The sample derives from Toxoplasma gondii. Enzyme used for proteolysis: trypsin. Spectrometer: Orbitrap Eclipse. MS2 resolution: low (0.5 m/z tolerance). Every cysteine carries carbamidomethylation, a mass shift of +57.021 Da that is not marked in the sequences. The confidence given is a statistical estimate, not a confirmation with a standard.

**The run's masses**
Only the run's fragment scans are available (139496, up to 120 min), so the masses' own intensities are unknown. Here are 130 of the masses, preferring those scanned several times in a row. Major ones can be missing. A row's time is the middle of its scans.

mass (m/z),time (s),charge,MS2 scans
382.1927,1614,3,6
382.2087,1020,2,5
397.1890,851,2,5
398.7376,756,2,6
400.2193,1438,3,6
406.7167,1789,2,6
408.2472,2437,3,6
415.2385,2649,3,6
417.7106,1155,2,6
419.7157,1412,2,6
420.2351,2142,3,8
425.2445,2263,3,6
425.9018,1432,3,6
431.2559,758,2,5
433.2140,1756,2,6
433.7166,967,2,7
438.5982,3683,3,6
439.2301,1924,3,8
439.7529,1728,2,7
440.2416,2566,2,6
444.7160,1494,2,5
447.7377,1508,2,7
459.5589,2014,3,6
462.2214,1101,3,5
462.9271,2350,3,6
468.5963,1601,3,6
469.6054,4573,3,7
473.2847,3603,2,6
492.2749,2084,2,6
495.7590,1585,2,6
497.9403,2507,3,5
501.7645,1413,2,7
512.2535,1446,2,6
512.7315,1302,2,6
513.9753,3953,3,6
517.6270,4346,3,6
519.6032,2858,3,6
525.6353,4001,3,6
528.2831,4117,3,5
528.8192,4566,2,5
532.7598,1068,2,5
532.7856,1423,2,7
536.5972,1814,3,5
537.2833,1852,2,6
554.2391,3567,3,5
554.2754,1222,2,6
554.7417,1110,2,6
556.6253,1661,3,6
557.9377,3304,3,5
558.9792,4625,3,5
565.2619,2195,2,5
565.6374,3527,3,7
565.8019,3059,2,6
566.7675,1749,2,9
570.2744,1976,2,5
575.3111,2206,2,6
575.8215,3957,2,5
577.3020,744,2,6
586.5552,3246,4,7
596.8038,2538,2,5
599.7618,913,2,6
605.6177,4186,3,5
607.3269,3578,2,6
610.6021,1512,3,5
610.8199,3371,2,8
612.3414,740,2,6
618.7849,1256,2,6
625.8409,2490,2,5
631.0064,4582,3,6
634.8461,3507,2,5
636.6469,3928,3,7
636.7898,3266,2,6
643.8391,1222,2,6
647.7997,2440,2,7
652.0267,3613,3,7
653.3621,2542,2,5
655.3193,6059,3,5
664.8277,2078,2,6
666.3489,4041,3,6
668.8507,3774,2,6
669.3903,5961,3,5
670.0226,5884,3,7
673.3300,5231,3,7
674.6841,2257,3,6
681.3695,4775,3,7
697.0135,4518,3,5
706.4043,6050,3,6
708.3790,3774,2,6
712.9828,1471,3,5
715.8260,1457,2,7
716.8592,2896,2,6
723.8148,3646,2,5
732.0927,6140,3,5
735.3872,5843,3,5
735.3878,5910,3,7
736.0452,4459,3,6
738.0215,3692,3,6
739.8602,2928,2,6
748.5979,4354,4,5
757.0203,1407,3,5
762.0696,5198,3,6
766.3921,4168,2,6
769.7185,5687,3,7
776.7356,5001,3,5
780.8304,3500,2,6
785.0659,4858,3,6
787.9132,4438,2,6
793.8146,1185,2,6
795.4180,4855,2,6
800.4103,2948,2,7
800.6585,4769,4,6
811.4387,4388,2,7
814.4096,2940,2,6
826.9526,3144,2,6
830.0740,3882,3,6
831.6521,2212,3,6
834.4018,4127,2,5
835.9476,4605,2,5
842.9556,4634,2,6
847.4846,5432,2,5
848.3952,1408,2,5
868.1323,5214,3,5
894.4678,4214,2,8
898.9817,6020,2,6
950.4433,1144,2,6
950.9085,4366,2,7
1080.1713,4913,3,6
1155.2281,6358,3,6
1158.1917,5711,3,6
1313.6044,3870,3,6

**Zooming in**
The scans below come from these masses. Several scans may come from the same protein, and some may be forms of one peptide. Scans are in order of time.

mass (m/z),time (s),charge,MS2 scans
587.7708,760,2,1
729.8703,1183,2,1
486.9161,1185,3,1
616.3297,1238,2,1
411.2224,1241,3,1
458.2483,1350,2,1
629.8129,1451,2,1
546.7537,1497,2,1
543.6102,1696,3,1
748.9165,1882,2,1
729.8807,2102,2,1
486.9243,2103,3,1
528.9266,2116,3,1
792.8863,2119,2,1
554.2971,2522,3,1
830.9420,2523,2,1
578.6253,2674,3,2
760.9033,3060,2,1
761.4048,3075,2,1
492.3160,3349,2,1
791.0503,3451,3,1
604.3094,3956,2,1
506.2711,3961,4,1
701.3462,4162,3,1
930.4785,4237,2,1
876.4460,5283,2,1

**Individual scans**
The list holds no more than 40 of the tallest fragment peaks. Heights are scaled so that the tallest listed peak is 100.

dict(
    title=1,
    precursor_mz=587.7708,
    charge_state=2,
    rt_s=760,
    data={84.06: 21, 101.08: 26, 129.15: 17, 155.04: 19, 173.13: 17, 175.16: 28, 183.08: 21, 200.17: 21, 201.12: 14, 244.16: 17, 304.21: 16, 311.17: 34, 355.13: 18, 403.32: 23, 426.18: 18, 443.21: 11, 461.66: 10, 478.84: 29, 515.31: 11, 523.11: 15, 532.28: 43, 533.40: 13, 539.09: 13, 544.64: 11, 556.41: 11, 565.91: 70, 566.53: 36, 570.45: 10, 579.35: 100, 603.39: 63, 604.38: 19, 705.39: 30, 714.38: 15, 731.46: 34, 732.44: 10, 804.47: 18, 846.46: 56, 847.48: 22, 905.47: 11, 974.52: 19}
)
Fragment annotation:
| m/z | ion |
|---|---|
| 175.16 | y1 +R |
| 304.21 | y2 +E |
| 403.32 | y3 +V |
| 532.28 | y4 +E |
| 603.39 | y5 +A |
| 731.46 | y6 +Q |
| 846.46 | y7 +D |
| 974.52 | y8 +Q |
| 201.12 | b2 +EA |
| 515.31 | y4-NH3 |
| 714.38 | y6-NH3 |
| 183.08 | b2-H2O |
| 311.17 | b3-H2O |
| 426.18 | b4-H2O |
| 173.13 | a2 |
| 533.40 | y4 13C |
| 604.38 | y5 13C |
| 732.44 | y6 13C |
| 847.48 | y7 13C |
Putative IDs:
  EAQDQAEVER (secure)

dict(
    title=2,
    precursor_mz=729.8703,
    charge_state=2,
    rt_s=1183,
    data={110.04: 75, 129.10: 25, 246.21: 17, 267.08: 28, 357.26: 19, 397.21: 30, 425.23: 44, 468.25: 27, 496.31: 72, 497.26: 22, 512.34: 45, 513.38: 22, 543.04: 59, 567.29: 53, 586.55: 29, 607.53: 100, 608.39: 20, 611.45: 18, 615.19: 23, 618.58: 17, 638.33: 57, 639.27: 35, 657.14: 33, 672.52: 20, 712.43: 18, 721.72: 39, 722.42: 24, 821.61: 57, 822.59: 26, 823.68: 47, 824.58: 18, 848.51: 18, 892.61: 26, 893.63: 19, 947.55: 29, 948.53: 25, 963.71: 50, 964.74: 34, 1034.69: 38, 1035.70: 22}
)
Fragment annotation:
| m/z | ion |
|---|---|
| 246.21 | y2 +VK |
| 512.34 | y4 +HE |
| 611.45 | y5 +V |
| 821.61 | y7 +PL |
| 892.61 | y8 +A |
| 963.71 | y9 +A |
| 1034.69 | y10 +A |
| 586.55 | y11++ +H |
| 672.52 | y13++ +GD |
| 425.23 | b4 |
| 496.31 | b5 +A |
| 567.29 | b6 +A |
| 638.33 | b7 +A |
| 848.51 | b9 +PL |
| 947.55 | b10 +V |
| 543.04 | b11++ +H |
| 607.53 | b12++ +E |
| 657.14 | b13++ +V |
| 129.10 | y1-H2O |
| 357.26 | y3-H2O |
| 397.21 | a4 |
| 468.25 | a5 |
| 110.04 | imm H |
| 497.26 | b5 13C |
| 822.59 | y7 13C |
| 893.63 | y8 13C |
| 964.74 | y9 13C |
| 1035.70 | y10 13C |
Putative IDs:
  DGDHAAAPLVHEVK (secure)

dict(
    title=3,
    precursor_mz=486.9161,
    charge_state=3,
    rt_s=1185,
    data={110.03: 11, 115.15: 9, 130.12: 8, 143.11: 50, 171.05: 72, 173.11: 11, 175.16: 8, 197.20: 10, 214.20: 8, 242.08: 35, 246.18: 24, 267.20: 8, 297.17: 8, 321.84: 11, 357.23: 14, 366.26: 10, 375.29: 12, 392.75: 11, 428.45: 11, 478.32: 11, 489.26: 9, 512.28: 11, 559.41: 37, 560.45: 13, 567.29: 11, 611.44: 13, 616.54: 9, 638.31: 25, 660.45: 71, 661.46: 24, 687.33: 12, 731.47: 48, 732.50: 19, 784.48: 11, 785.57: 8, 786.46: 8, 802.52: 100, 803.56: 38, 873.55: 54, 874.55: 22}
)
The same neutral mass as scan 2, at another charge and at about the same time. The peaks in common include scan 2's b6, b7, y2, y4 and y5.
Fragment annotation:
| m/z | ion |
|---|---|
| 246.18 | y2 +VK |
| 375.29 | y3 +E |
| 512.28 | y4 +H |
| 611.44 | y5 +V |
| 173.11 | b2 +DG |
| 567.29 | b6 |
| 638.31 | b7 +A |
| 130.12 | y1-NH3 |
| 357.23 | y3-H2O |
| 478.32 | b5-H2O |
| 110.03 | imm H |
Putative IDs:
  DGDHAAAPLVHEVK (secure)

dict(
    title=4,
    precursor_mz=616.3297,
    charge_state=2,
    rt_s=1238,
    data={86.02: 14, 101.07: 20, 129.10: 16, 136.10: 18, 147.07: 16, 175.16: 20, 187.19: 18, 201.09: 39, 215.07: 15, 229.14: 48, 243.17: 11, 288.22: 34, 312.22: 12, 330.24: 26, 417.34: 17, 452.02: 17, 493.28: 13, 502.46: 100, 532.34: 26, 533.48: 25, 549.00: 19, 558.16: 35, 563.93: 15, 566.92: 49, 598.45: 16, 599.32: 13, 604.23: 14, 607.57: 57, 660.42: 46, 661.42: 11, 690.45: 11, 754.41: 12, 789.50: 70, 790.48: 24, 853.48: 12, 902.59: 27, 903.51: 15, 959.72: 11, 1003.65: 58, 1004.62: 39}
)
Fragment annotation:
| m/z | ion |
|---|---|
| 175.16 | y1 +R |
| 288.22 | y2 +L |
| 417.34 | y3 +E |
| 532.34 | y4 +D |
| 660.42 | y5 +K |
| 789.50 | y6 +E |
| 902.59 | y7 +L |
| 452.02 | y7++ |
| 1003.65 | y8 +T |
| 502.46 | y8++ |
| 566.92 | y9++ +E |
| 229.14 | b2 +VE |
| 330.24 | b3 +T |
| 312.22 | b3-H2O |
| 201.09 | a2 |
| 607.57 | precursor-H2O++ |
| 86.02 | imm L/I |
| 661.42 | y5 13C |
| 790.48 | y6 13C |
| 903.51 | y7 13C |
| 1004.62 | y8 13C |
Putative IDs:
  VETLEKDELR (secure)

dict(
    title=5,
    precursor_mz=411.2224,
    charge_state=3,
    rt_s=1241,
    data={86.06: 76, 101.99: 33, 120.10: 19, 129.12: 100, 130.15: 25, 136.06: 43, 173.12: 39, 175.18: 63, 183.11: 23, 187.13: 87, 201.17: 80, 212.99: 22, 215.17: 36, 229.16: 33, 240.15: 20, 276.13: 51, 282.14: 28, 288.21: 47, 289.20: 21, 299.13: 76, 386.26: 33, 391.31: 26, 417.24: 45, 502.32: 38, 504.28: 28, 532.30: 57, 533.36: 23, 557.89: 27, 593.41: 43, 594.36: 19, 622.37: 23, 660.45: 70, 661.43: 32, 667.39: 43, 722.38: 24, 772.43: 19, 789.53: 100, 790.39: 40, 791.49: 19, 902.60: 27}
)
Same neutral mass as scan 4, in a different charge state and at about the same time. Shared peaks include scan 4's y1, y2, y3, y4, y5, y6, y7 and y8++.
Fragment annotation:
| m/z | ion |
|---|---|
| 175.18 | y1 +R |
| 288.21 | y2 +L |
| 417.24 | y3 +E |
| 532.30 | y4 +D |
| 660.45 | y5 +K |
| 789.53 | y6 +E |
| 902.60 | y7 +L |
| 502.32 | y8++ +T |
| 229.16 | b2 +VE |
| 772.43 | y6-NH3 |
| 557.89 | y9-H2O++ |
| 201.17 | a2 |
| 86.06 | imm L/I |
| 533.36 | y4 13C |
| 661.43 | y5 13C |
| 790.39 | y6 13C |
Putative IDs:
  VETLEKDELR (secure)

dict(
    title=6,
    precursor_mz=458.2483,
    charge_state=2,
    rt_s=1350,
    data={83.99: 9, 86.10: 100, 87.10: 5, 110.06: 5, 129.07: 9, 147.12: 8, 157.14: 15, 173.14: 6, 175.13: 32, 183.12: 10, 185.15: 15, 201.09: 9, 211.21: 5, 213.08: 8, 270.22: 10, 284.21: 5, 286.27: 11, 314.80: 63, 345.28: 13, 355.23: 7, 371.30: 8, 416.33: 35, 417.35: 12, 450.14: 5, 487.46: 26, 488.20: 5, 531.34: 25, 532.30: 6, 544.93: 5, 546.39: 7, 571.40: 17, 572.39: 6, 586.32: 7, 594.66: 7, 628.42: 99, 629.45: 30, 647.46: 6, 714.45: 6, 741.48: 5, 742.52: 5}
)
Fragment annotation:
| m/z | ion |
|---|---|
| 345.28 | y3 +AVR |
| 416.33 | y4 +A |
| 531.34 | y5 +D |
| 628.42 | y6 +P |
| 314.80 | y6++ |
| 371.30 | y7++ +L |
| 571.40 | b6 |
| 270.22 | b3-H2O |
| 147.12 | a2 |
| 157.14 | b2-H2O or y1-H2O |
| 175.13 | y1 or b2 |
| 86.10 | imm L/I |
| 417.35 | y4 13C |
| 532.30 | y5 13C |
| 572.39 | b6 13C |
| 629.45 | y6 13C |
Putative IDs:
  SSLPDAAVR (secure)

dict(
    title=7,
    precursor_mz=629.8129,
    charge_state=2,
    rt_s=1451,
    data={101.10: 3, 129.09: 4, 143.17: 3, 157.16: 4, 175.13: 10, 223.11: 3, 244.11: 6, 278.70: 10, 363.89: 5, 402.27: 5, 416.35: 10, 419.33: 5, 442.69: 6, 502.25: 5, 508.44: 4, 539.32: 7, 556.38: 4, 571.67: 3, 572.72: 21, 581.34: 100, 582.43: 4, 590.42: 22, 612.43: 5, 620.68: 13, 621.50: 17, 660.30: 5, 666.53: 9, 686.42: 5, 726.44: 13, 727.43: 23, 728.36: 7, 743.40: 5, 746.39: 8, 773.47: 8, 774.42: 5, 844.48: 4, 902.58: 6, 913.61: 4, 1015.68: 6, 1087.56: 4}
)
Fragment annotation:
| m/z | ion |
|---|---|
| 175.13 | y1 +R |
| 402.27 | y3 +QV |
| 539.32 | y4 +H |
| 686.42 | y5 +F |
| 773.47 | y6 +S |
| 902.58 | y7 +E |
| 1015.68 | y8 +L |
| 508.44 | y8++ |
| 244.11 | b2 +QD |
| 157.16 | y1-H2O |
| 556.38 | b5-NH3 |
| 101.10 | a1 |
| 620.68 | precursor-H2O++ |
| 774.42 | y6 13C |
Putative IDs:
  QDLESFHQVR (secure)

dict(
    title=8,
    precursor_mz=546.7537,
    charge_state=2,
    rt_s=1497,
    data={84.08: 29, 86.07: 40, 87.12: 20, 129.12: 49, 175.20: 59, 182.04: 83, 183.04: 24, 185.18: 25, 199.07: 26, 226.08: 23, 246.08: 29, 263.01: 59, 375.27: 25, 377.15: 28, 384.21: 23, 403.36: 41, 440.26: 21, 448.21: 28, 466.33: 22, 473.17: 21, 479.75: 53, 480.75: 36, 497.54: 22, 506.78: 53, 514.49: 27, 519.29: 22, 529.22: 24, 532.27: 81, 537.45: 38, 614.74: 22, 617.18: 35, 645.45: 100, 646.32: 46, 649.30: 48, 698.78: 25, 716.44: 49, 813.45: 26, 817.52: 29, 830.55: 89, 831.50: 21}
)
Fragment annotation:
| m/z | ion |
|---|---|
| 175.20 | y1 +R |
| 403.36 | y3 +VE |
| 532.27 | y4 +E |
| 645.45 | y5 +L |
| 716.44 | y6 +A |
| 830.55 | y7 +N |
| 263.01 | b2 +DM[+15.9949] |
| 377.15 | b3 +N |
| 448.21 | b4 +A |
| 813.45 | y7-NH3 |
| 246.08 | b2-NH3 |
| 537.45 | precursor-H2O++ |
| 86.07 | imm L/I |
| 646.32 | y5 13C |
| 831.50 | y7 13C |
Putative IDs:
  DM[+15.9949]NALEVER (secure)

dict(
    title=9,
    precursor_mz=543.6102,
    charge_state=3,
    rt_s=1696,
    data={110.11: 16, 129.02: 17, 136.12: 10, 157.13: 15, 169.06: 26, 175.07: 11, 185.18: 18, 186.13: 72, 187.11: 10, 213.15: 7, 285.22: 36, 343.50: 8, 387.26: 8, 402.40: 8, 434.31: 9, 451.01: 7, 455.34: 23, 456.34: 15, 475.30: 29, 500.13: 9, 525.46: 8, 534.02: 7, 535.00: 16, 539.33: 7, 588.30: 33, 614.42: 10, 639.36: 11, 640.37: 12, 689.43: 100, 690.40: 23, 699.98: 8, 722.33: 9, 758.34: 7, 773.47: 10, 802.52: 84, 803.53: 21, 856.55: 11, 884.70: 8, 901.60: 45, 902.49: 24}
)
Compared with scan 7, this peptide measures about 370.20 Da heavier. Recurring here: scan 7's y1, y3, y4 and y6.
Fragment annotation:
| m/z | ion |
|---|---|
| 175.07 | y1 +R |
| 402.40 | y3 +QV |
| 539.33 | y4 +H |
| 773.47 | y6 +SF |
| 387.26 | y6++ |
| 186.13 | b3++ +VDR |
| 856.55 | b7 |
| 157.13 | y1-H2O |
| 614.42 | b5 or b10++ |
| 110.11 | imm H |
Putative IDs:
  VDRQDLESFHQVR (secure)

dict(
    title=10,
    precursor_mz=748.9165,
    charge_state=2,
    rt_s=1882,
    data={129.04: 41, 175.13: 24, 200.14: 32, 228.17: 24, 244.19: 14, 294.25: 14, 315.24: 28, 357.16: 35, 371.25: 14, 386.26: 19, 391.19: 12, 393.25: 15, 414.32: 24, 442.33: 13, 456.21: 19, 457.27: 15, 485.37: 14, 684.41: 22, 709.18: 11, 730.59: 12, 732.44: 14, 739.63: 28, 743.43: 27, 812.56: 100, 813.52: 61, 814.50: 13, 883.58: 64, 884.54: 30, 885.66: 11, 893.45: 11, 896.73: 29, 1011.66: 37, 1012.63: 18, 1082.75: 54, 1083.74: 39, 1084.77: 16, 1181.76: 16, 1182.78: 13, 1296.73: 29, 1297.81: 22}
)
Fragment annotation:
| m/z | ion |
|---|---|
| 175.13 | y1 +R |
| 812.56 | y7 |
| 883.58 | y8 +A |
| 442.33 | y8++ |
| 1011.66 | y9 +Q |
| 1082.75 | y10 +A |
| 1181.76 | y11 +V |
| 1296.73 | y12 +D |
| 200.14 | b2 +AK |
| 315.24 | b3 +D |
| 414.32 | b4 +V |
| 485.37 | b5 +A |
| 684.41 | b7 +QA |
| 386.26 | a4 |
| 739.63 | precursor-H2O++ |
| 813.52 | y7 13C |
| 884.54 | y8 13C |
| 1012.63 | y9 13C |
| 1083.74 | y10 13C |
| 1182.78 | y11 13C |
| 1297.81 | y12 13C |
Putative IDs:
  AKDVAQAPLEANIR at M+1 (secure)

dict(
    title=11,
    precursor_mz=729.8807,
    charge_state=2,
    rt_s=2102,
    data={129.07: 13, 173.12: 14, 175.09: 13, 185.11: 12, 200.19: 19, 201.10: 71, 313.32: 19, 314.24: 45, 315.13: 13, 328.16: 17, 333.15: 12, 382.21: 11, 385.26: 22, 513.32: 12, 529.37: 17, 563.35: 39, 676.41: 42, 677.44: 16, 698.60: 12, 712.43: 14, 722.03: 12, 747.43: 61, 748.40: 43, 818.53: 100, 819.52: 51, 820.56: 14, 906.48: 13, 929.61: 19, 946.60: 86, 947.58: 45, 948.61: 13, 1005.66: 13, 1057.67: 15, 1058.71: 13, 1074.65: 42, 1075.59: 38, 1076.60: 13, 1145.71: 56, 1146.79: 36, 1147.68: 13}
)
Fragment annotation:
| m/z | ion |
|---|---|
| 175.09 | y1 +R |
| 333.15 | y3 +AS |
| 563.35 | y5 +TE |
| 676.41 | y6 +L |
| 747.43 | y7 +A |
| 818.53 | y8 +A |
| 946.60 | y9 +Q |
| 1074.65 | y10 +Q |
| 1145.71 | y11 +A |
| 201.10 | b2 +AE |
| 314.24 | b3 +I |
| 385.26 | b4 +A |
| 513.32 | b5 +Q |
| 712.43 | b7 +QA |
| 929.61 | y9-NH3 |
| 1057.67 | y10-NH3 |
| 173.12 | a2 |
| 677.44 | y6 13C |
| 819.52 | y8 13C |
| 947.58 | y9 13C |
| 1146.79 | y11 13C |
Putative IDs:
  AEIAQQAALTEASR (secure)

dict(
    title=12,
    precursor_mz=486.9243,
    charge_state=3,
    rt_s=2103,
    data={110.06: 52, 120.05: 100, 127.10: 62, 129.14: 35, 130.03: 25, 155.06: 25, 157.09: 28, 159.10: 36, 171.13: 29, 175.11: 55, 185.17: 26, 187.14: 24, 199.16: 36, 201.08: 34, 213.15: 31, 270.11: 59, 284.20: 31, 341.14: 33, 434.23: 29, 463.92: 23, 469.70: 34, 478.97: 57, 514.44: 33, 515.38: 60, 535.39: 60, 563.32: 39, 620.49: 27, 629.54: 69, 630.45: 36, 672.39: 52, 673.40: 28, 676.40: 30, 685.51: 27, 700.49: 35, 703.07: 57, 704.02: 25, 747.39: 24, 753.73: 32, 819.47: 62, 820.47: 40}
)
The same neutral mass as scan 11, at another charge and at about the same time. The peaks in common include scan 11's b2, y1, y5, y6 and y7.
Fragment annotation:
| m/z | ion |
|---|---|
| 175.11 | y1 +R |
| 563.32 | y5 |
| 676.40 | y6 +L |
| 747.39 | y7 +A |
| 201.08 | b2 +AE |
| 157.09 | y1-H2O |
| 685.51 | y13-H2O++ |
Putative IDs:
  AEIAQQAALTEASR (probable)

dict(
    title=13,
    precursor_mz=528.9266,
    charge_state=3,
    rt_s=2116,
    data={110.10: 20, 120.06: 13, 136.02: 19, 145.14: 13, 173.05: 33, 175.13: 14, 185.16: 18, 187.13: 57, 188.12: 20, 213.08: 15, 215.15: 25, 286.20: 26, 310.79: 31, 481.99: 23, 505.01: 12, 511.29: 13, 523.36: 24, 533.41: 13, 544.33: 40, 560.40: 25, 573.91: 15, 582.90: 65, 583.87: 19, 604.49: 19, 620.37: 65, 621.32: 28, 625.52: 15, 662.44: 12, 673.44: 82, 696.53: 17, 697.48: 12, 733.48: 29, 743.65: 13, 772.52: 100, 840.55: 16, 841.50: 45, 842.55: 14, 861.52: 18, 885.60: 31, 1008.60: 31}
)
Fragment annotation:
| m/z | ion |
|---|---|
| 175.13 | y1 +R |
| 533.41 | y4 +TEK |
| 662.44 | y5 +E |
| 733.48 | y6 +A |
| 861.52 | y7 +Q |
| 1008.60 | y8 +F |
| 505.01 | y8++ |
| 604.49 | y10++ +AQ |
| 743.65 | y12++ +DY |
| 215.15 | b2 +VD |
| 286.20 | y2-NH3 |
| 187.13 | a2 |
| 523.36 | precursor-H2O+++ |
| 120.06 | imm F |
| 136.02 | imm Y |
Putative IDs:
  VDYAQFQAETEKR (secure)

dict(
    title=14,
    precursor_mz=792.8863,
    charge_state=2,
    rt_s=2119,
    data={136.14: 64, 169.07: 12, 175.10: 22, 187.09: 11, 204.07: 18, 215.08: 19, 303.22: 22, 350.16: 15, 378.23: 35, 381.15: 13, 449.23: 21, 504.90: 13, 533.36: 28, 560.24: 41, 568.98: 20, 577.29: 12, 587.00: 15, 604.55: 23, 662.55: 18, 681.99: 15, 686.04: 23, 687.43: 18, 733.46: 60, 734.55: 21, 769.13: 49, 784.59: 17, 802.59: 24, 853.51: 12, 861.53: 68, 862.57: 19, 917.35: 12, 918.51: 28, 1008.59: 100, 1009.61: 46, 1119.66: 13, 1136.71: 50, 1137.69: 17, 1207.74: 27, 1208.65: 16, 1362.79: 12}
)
Same neutral mass as scan 13, at another charge and at about the same time. Recurring here: that scan's y1, y4, y5, y6, y7, y8, y8++ and y10++.
Fragment annotation:
| m/z | ion |
|---|---|
| 175.10 | y1 +R |
| 303.22 | y2 +K |
| 533.36 | y4 +TE |
| 662.55 | y5 +E |
| 733.46 | y6 +A |
| 861.53 | y7 +Q |
| 1008.59 | y8 +F |
| 504.90 | y8++ |
| 1136.71 | y9 +Q |
| 568.98 | y9++ |
| 1207.74 | y10 +A |
| 604.55 | y10++ |
| 686.04 | y11++ +Y |
| 215.08 | b2 +VD |
| 378.23 | b3 +Y |
| 449.23 | b4 +A |
| 577.29 | b5 +Q |
| 1119.66 | y9-NH3 |
| 560.24 | b5-NH3 |
| 187.09 | a2 |
| 350.16 | a3 |
| 136.14 | imm Y |
| 734.55 | y6 13C |
| 862.57 | y7 13C |
| 1009.61 | y8 13C |
| 1137.69 | y9 13C |
| 1208.65 | y10 13C |
Putative IDs:
  VDYAQFQAETEKR (secure)

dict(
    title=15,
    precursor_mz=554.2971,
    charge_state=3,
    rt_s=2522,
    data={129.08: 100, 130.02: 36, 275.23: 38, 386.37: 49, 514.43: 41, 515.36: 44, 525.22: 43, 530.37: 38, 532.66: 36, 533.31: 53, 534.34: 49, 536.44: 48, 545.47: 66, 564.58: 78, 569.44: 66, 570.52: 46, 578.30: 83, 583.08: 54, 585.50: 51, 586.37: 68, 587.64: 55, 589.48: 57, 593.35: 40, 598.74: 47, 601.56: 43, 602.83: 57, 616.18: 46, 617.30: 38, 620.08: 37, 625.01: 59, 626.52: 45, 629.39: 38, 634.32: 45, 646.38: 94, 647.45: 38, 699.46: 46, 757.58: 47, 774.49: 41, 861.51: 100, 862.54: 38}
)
Fragment annotation:
| m/z | ion |
|---|---|
| 275.23 | y2 +QK |
| 533.31 | y4 +EE |
| 646.38 | y5 +L |
| 774.49 | y6 +Q |
| 861.51 | y7 +S |
| 586.37 | b5 |
| 699.46 | b6 +L |
| 629.39 | b11++ |
| 647.45 | y5 13C |
| 862.54 | y7 13C |
Putative IDs:
  TKIENLTSQLEEQK (secure)

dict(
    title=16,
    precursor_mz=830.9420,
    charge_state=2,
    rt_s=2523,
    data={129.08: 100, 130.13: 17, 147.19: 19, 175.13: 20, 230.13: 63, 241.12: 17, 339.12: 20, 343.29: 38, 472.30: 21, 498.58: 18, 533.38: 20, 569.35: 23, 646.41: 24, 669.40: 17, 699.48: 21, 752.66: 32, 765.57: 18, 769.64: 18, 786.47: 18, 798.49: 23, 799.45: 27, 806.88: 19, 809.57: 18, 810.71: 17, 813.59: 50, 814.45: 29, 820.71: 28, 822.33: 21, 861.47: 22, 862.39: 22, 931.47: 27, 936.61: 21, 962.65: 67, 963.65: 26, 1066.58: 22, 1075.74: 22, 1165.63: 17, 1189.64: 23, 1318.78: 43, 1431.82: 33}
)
Same neutral mass as scan 15, at another charge and at about the same time. Shared peaks include scan 15's b6, y4, y5 and y7.
Fragment annotation:
| m/z | ion |
|---|---|
| 147.19 | y1 +K |
| 533.38 | y4 +EEQ |
| 646.41 | y5 +L |
| 861.47 | y7 +SQ |
| 962.65 | y8 +T |
| 1075.74 | y9 +L |
| 1189.64 | y10 +N |
| 1318.78 | y11 +E |
| 1431.82 | y12 +I |
| 230.13 | b2 +TK |
| 343.29 | b3 +I |
| 472.30 | b4 +E |
| 699.48 | b6 +NL |
| 129.08 | y1-H2O |
| 569.35 | b5-NH3 |
| 822.33 | precursor-H2O++ |
| 963.65 | y8 13C |
Putative IDs:
  TKIENLTSQLEEQK (secure)

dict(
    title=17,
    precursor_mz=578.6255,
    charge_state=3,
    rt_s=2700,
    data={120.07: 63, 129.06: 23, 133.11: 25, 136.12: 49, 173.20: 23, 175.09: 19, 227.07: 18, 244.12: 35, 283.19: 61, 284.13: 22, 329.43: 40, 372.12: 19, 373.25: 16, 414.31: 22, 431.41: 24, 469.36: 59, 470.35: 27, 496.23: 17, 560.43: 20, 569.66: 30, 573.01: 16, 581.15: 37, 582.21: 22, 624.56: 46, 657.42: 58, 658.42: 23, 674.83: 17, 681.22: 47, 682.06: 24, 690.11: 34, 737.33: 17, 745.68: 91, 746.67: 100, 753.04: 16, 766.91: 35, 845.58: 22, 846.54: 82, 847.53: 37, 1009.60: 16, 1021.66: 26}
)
Fragment annotation: -
Putative IDs: unknown

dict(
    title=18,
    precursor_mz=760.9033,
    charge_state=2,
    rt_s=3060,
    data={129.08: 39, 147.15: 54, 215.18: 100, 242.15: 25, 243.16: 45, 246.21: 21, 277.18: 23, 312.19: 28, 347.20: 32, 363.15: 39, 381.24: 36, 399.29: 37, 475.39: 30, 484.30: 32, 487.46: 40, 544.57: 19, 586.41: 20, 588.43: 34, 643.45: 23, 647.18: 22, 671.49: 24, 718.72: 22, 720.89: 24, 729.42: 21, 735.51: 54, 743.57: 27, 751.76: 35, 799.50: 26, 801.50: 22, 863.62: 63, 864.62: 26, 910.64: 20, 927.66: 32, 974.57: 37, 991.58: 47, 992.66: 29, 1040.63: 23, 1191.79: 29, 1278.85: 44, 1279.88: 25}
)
Fragment annotation:
| m/z | ion |
|---|---|
| 147.15 | y1 +K |
| 246.21 | y2 +V |
| 347.20 | y3 +T |
| 475.39 | y4 +Q |
| 588.43 | y5 +I |
| 735.51 | y6 +M[+15.9949] |
| 863.62 | y7 +Q |
| 991.58 | y8 +Q |
| 1191.79 | y10 +SL |
| 1278.85 | y11 +S |
| 243.16 | b2 +EI |
| 129.08 | y1-H2O |
| 974.57 | y8-NH3 |
| 312.19 | b3-H2O |
| 399.29 | b4-H2O |
| 215.18 | a2 |
| 751.76 | precursor-H2O++ |
| 864.62 | y7 13C |
| 992.66 | y8 13C |
| 1279.88 | y11 13C |
Putative IDs:
  EISSLQQM[+15.9949]IQTVK (secure)

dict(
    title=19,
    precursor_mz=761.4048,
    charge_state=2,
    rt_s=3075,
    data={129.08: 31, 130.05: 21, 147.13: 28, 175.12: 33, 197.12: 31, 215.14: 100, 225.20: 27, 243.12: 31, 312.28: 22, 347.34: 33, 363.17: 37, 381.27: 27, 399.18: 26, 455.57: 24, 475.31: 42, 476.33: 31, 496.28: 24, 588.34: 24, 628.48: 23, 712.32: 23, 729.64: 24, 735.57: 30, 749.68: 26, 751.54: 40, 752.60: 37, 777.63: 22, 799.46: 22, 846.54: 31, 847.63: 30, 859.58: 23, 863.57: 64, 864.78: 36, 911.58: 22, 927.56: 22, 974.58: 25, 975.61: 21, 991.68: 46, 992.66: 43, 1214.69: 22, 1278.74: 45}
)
Fragment annotation:
| m/z | ion |
|---|---|
| 147.13 | y1 +K |
| 347.34 | y3 +TV |
| 475.31 | y4 +Q |
| 588.34 | y5 +I |
| 735.57 | y6 +M[+15.9949] |
| 863.57 | y7 +Q |
| 991.68 | y8 +Q |
| 496.28 | y8++ |
| 1278.74 | y11 +SSL |
| 243.12 | b2 +EI |
| 129.08 | y1-H2O |
| 974.58 | y8-NH3 |
| 225.20 | b2-H2O |
| 312.28 | b3-H2O |
| 399.18 | b4-H2O |
| 215.14 | a2 |
| 751.54 | precursor-H2O++ |
Putative IDs:
  EISSLQQM[+15.9949]IQTVK at M+1 (secure)

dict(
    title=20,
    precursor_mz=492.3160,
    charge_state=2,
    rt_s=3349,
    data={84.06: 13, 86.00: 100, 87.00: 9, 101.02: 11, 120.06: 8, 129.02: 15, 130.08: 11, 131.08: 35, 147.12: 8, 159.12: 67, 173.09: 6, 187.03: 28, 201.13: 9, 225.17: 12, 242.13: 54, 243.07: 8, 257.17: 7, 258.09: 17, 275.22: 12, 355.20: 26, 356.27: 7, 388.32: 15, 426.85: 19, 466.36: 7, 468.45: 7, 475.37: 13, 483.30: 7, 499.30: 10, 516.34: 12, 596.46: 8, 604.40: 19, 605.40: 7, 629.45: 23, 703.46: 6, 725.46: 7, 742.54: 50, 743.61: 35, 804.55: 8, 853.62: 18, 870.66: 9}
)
Fragment annotation:
| m/z | ion |
|---|---|
| 147.12 | y1 +K |
| 275.22 | y2 +Q |
| 388.32 | y3 +L |
| 516.34 | y4 +Q |
| 629.45 | y5 +L |
| 742.54 | y6 +L |
| 870.66 | y7 +Q |
| 242.13 | b2 +LQ |
| 355.20 | b3 +L |
| 468.45 | b4 +L |
| 596.46 | b5 +Q |
| 257.17 | y2-H2O |
| 258.09 | y2-NH3 |
| 499.30 | y4-NH3 |
| 725.46 | y6-NH3 |
| 853.62 | y7-NH3 |
| 225.17 | b2-NH3 |
| 483.30 | precursor-H2O++ |
| 356.27 | b3 13C |
Putative IDs:
  LQLLQLQK (secure)

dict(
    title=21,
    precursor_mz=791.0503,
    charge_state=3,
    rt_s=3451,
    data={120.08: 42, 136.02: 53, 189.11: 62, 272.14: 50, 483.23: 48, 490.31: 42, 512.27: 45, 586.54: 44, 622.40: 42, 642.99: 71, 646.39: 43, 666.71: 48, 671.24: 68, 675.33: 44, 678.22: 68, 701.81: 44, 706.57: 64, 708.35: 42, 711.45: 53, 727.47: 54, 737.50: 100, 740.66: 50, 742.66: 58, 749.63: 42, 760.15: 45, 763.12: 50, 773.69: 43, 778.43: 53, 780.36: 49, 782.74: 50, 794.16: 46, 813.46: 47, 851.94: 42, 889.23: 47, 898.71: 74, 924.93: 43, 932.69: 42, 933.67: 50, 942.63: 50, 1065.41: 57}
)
Fragment annotation:
| m/z | ion |
|---|---|
| 272.14 | y2 +PR |
| 737.50 | y6 |
| 706.57 | y12++ |
| 763.12 | y13++ +L |
| 813.46 | y14++ +T |
| 898.71 | y16++ +GL |
| 189.11 | a2 |
| 671.24 | y11++ or y19+++ |
Putative IDs:
  DTSGGASGLTLATVDCQVHTQPR (probable)

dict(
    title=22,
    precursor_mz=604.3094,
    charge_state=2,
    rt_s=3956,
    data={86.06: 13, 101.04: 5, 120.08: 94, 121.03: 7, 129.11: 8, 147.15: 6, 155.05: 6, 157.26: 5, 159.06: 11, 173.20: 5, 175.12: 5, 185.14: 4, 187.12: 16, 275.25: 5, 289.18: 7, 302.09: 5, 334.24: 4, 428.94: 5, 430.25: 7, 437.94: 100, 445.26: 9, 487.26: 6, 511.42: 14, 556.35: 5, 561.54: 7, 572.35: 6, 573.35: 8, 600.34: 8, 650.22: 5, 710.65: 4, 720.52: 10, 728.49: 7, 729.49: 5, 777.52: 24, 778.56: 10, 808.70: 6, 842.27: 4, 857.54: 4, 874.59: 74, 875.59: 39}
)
Fragment annotation:
| m/z | ion |
|---|---|
| 147.15 | y1 +K |
| 275.25 | y2 +Q |
| 445.26 | y4 +GL |
| 573.35 | y5 +Q |
| 720.52 | y6 +F |
| 777.52 | y7 +G |
| 874.59 | y8 +P |
| 437.94 | y8++ |
| 511.42 | y9++ +F |
| 187.12 | b2 +DA |
| 334.24 | b3 +F |
| 129.11 | y1-H2O |
| 556.35 | y5-NH3 |
| 857.54 | y8-NH3 |
| 159.06 | a2 |
| 86.06 | imm L/I |
| 120.08 | imm F |
| 778.56 | y7 13C |
| 875.59 | y8 13C |
Putative IDs:
  DAFPGFQGLQK (secure)

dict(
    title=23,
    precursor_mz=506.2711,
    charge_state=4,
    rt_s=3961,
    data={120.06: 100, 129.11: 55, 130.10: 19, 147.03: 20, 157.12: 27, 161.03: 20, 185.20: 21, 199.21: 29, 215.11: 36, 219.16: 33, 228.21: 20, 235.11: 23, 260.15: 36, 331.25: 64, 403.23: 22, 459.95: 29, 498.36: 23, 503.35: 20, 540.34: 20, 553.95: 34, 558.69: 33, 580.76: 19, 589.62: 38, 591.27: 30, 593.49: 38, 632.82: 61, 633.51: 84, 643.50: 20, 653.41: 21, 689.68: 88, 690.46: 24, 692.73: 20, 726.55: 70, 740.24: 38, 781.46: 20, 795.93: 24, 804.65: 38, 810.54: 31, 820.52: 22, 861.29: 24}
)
Fragment annotation:
| m/z | ion |
|---|---|
| 403.23 | y3 +VER |
| 540.34 | y4 +H |
| 653.41 | y5 +I |
| 781.46 | y6 +Q |
| 503.35 | y8++ +SH |
| 553.95 | y9++ +T |
| 589.62 | y10++ +A |
| 632.82 | y11++ +S |
| 689.68 | y12++ +L |
| 740.24 | y13++ +T |
| 804.65 | y14++ +E |
| 861.29 | y15++ +I |
| 810.54 | b15++ |
| 157.12 | y1-H2O |
| 161.03 | a2 |
| 459.95 | y7++ or y12+++ |
Putative IDs:
  TSLIETLSATSHQIHVER (secure)

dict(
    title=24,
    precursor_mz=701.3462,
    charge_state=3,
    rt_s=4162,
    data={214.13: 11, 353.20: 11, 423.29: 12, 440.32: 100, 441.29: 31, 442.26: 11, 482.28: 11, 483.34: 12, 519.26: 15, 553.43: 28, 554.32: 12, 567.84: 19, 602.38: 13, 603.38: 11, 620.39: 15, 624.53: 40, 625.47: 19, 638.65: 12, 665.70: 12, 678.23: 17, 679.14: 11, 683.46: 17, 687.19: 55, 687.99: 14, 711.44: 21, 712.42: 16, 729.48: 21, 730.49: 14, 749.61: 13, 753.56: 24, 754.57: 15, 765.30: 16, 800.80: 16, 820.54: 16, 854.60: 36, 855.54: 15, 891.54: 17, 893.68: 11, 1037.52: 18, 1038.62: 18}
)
Fragment annotation:
| m/z | ion |
|---|---|
| 620.39 | y6 |
| 891.54 | y9 +VDG |
| 753.56 | y16++ |
| 1037.52 | b10 |
| 519.26 | b10++ |
| 602.38 | y6-H2O |
| 353.20 | b3-NH3 |
| 423.29 | b4-H2O |
| 214.13 | a2 |
Putative IDs:
  QLQARSQPAGSSVDGETAGSR (probable)

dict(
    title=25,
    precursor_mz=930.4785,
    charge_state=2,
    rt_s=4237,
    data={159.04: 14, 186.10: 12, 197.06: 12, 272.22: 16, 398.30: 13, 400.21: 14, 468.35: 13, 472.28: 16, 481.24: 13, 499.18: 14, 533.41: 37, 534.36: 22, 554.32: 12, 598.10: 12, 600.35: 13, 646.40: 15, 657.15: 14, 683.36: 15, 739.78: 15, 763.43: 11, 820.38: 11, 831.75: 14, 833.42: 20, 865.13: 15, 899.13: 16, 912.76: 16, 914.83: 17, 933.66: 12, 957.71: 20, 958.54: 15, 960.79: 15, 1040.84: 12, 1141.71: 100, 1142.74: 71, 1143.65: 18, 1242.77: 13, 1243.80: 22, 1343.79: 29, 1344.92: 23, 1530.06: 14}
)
Fragment annotation:
| m/z | ion |
|---|---|
| 533.41 | y4 |
| 646.40 | y5 +L |
| 957.71 | y8 +PTL |
| 1141.71 | y10 +PS |
| 1242.77 | y11 +T |
| 1343.79 | y12 +T |
| 1530.06 | y14 +GE |
| 159.04 | b2 +TG |
| 499.18 | b6-H2O |
| 600.35 | b7-H2O |
| 958.54 | y8 13C |
| 1142.74 | y10 13C |
| 1344.92 | y12 13C |
Putative IDs:
  TGATGETTPSPTLLPNFR (probable)

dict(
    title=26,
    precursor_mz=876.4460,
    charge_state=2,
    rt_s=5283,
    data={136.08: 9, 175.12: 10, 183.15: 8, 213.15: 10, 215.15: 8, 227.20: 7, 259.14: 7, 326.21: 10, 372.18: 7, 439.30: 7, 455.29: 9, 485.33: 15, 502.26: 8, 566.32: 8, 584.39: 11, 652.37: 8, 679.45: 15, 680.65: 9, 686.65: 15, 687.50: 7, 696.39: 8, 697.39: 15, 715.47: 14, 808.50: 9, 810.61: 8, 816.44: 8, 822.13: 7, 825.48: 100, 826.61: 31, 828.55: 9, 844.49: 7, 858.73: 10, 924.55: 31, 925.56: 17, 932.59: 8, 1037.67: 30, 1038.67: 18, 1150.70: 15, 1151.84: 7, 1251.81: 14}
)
Fragment annotation:
| m/z | ion |
|---|---|
| 175.12 | y1 +R |
| 485.33 | y3 +YF |
| 825.48 | y6 +PQD |
| 924.55 | y7 +V |
| 1037.67 | y8 +L |
| 1150.70 | y9 +L |
| 1251.81 | y10 +T |
| 372.18 | b3 +EIE |
| 715.47 | b6 +ETL |
| 828.55 | b7 +L |
| 808.50 | y6-NH3 |
| 584.39 | b5-H2O |
| 697.39 | b6-H2O |
| 810.61 | b7-H2O |
| 215.15 | a2 |
| 136.08 | imm Y |
| 826.61 | y6 13C |
| 925.56 | y7 13C |
| 1038.67 | y8 13C |
| 1151.84 | y9 13C |
Putative IDs:
  EIEETLLVPQDYFR (secure)

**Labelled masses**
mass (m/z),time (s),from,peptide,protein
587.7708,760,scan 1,EAQDQAEVER,Uncharacterized protein (A0A7J6K1A5)
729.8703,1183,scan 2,DGDHAAAPLVHEVK,Uncharacterized protein (A0A7J6K1A5)
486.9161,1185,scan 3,DGDHAAAPLVHEVK,Uncharacterized protein (A0A7J6K1A5)
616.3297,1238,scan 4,VETLEKDELR,Uncharacterized protein (A0A7J6K1A5)
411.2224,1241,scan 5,VETLEKDELR,Uncharacterized protein (A0A7J6K1A5)
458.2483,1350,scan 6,SSLPDAAVR,Uncharacterized protein (A0A7J6K1A5)
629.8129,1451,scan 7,QDLESFHQVR,Uncharacterized protein (A0A7J6K1A5)
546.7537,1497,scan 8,DM[+15.9949]NALEVER,Uncharacterized protein (A0A7J6K1A5)
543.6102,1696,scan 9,VDRQDLESFHQVR,Uncharacterized protein (A0A7J6K1A5)
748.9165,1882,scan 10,AKDVAQAPLEANIR at M+1,Uncharacterized protein (A0A7J6K1A5)
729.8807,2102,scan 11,AEIAQQAALTEASR,Uncharacterized protein (A0A7J6K1A5)
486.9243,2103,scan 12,AEIAQQAALTEASR,Uncharacterized protein (A0A7J6K1A5)
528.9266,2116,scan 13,VDYAQFQAETEKR,Uncharacterized protein (A0A7J6K1A5)
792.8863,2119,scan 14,VDYAQFQAETEKR,Uncharacterized protein (A0A7J6K1A5)
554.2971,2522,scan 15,TKIENLTSQLEEQK,Uncharacterized protein (A0A7J6K1A5)
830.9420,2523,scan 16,TKIENLTSQLEEQK,Uncharacterized protein (A0A7J6K1A5)
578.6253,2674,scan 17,no label,-
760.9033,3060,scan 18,EISSLQQM[+15.9949]IQTVK,Uncharacterized protein (A0A7J6K1A5)
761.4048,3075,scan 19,EISSLQQM[+15.9949]IQTVK at M+1,Uncharacterized protein (A0A7J6K1A5)
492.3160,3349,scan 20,LQLLQLQK,Uncharacterized protein (A0A7J6K1A5)
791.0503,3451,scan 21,DTSGGASGLTLATVDCQVHTQPR,Uncharacterized protein (S8F6P5)
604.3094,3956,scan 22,DAFPGFQGLQK,Uncharacterized protein (A0A7J6K1A5)
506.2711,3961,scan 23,TSLIETLSATSHQIHVER,Uncharacterized protein (A0A7J6K1A5)
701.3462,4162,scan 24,QLQARSQPAGSSVDGETAGSR,Uncharacterized protein (S8F6P5)
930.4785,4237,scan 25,TGATGETTPSPTLLPNFR,Uncharacterized protein (S8F6P5)
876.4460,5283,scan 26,EIEETLLVPQDYFR,Uncharacterized protein (A0A7J6K1A5)

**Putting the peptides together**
- Scans 1, 2, 3, 4, 5, 6, 7, 8, 9, 10, 11, 12, 13, 14, 15, 16, 18, 19, 20, 22, 23 and 26: 16 peptides of Uncharacterized protein (TGRH88_045060, A0A7J6K1A5). These scans cover residues 858-871, 993-1003, 1046-1059, 1074-1087, 1115-1140, 1158-1166, 1192-1200, 1208-1220, 1231-1238, 1278-1291, 1328-1341, 1349-1358, 1371-1380 and 1961-1978 of its 2041 residues.
- Scans 21, 24 and 25: 3 peptides of Uncharacterized protein (TGME49_282040, S8F6P5). These scans cover residues 284-304, 389-406 and 1898-1920 of its 2162 residues.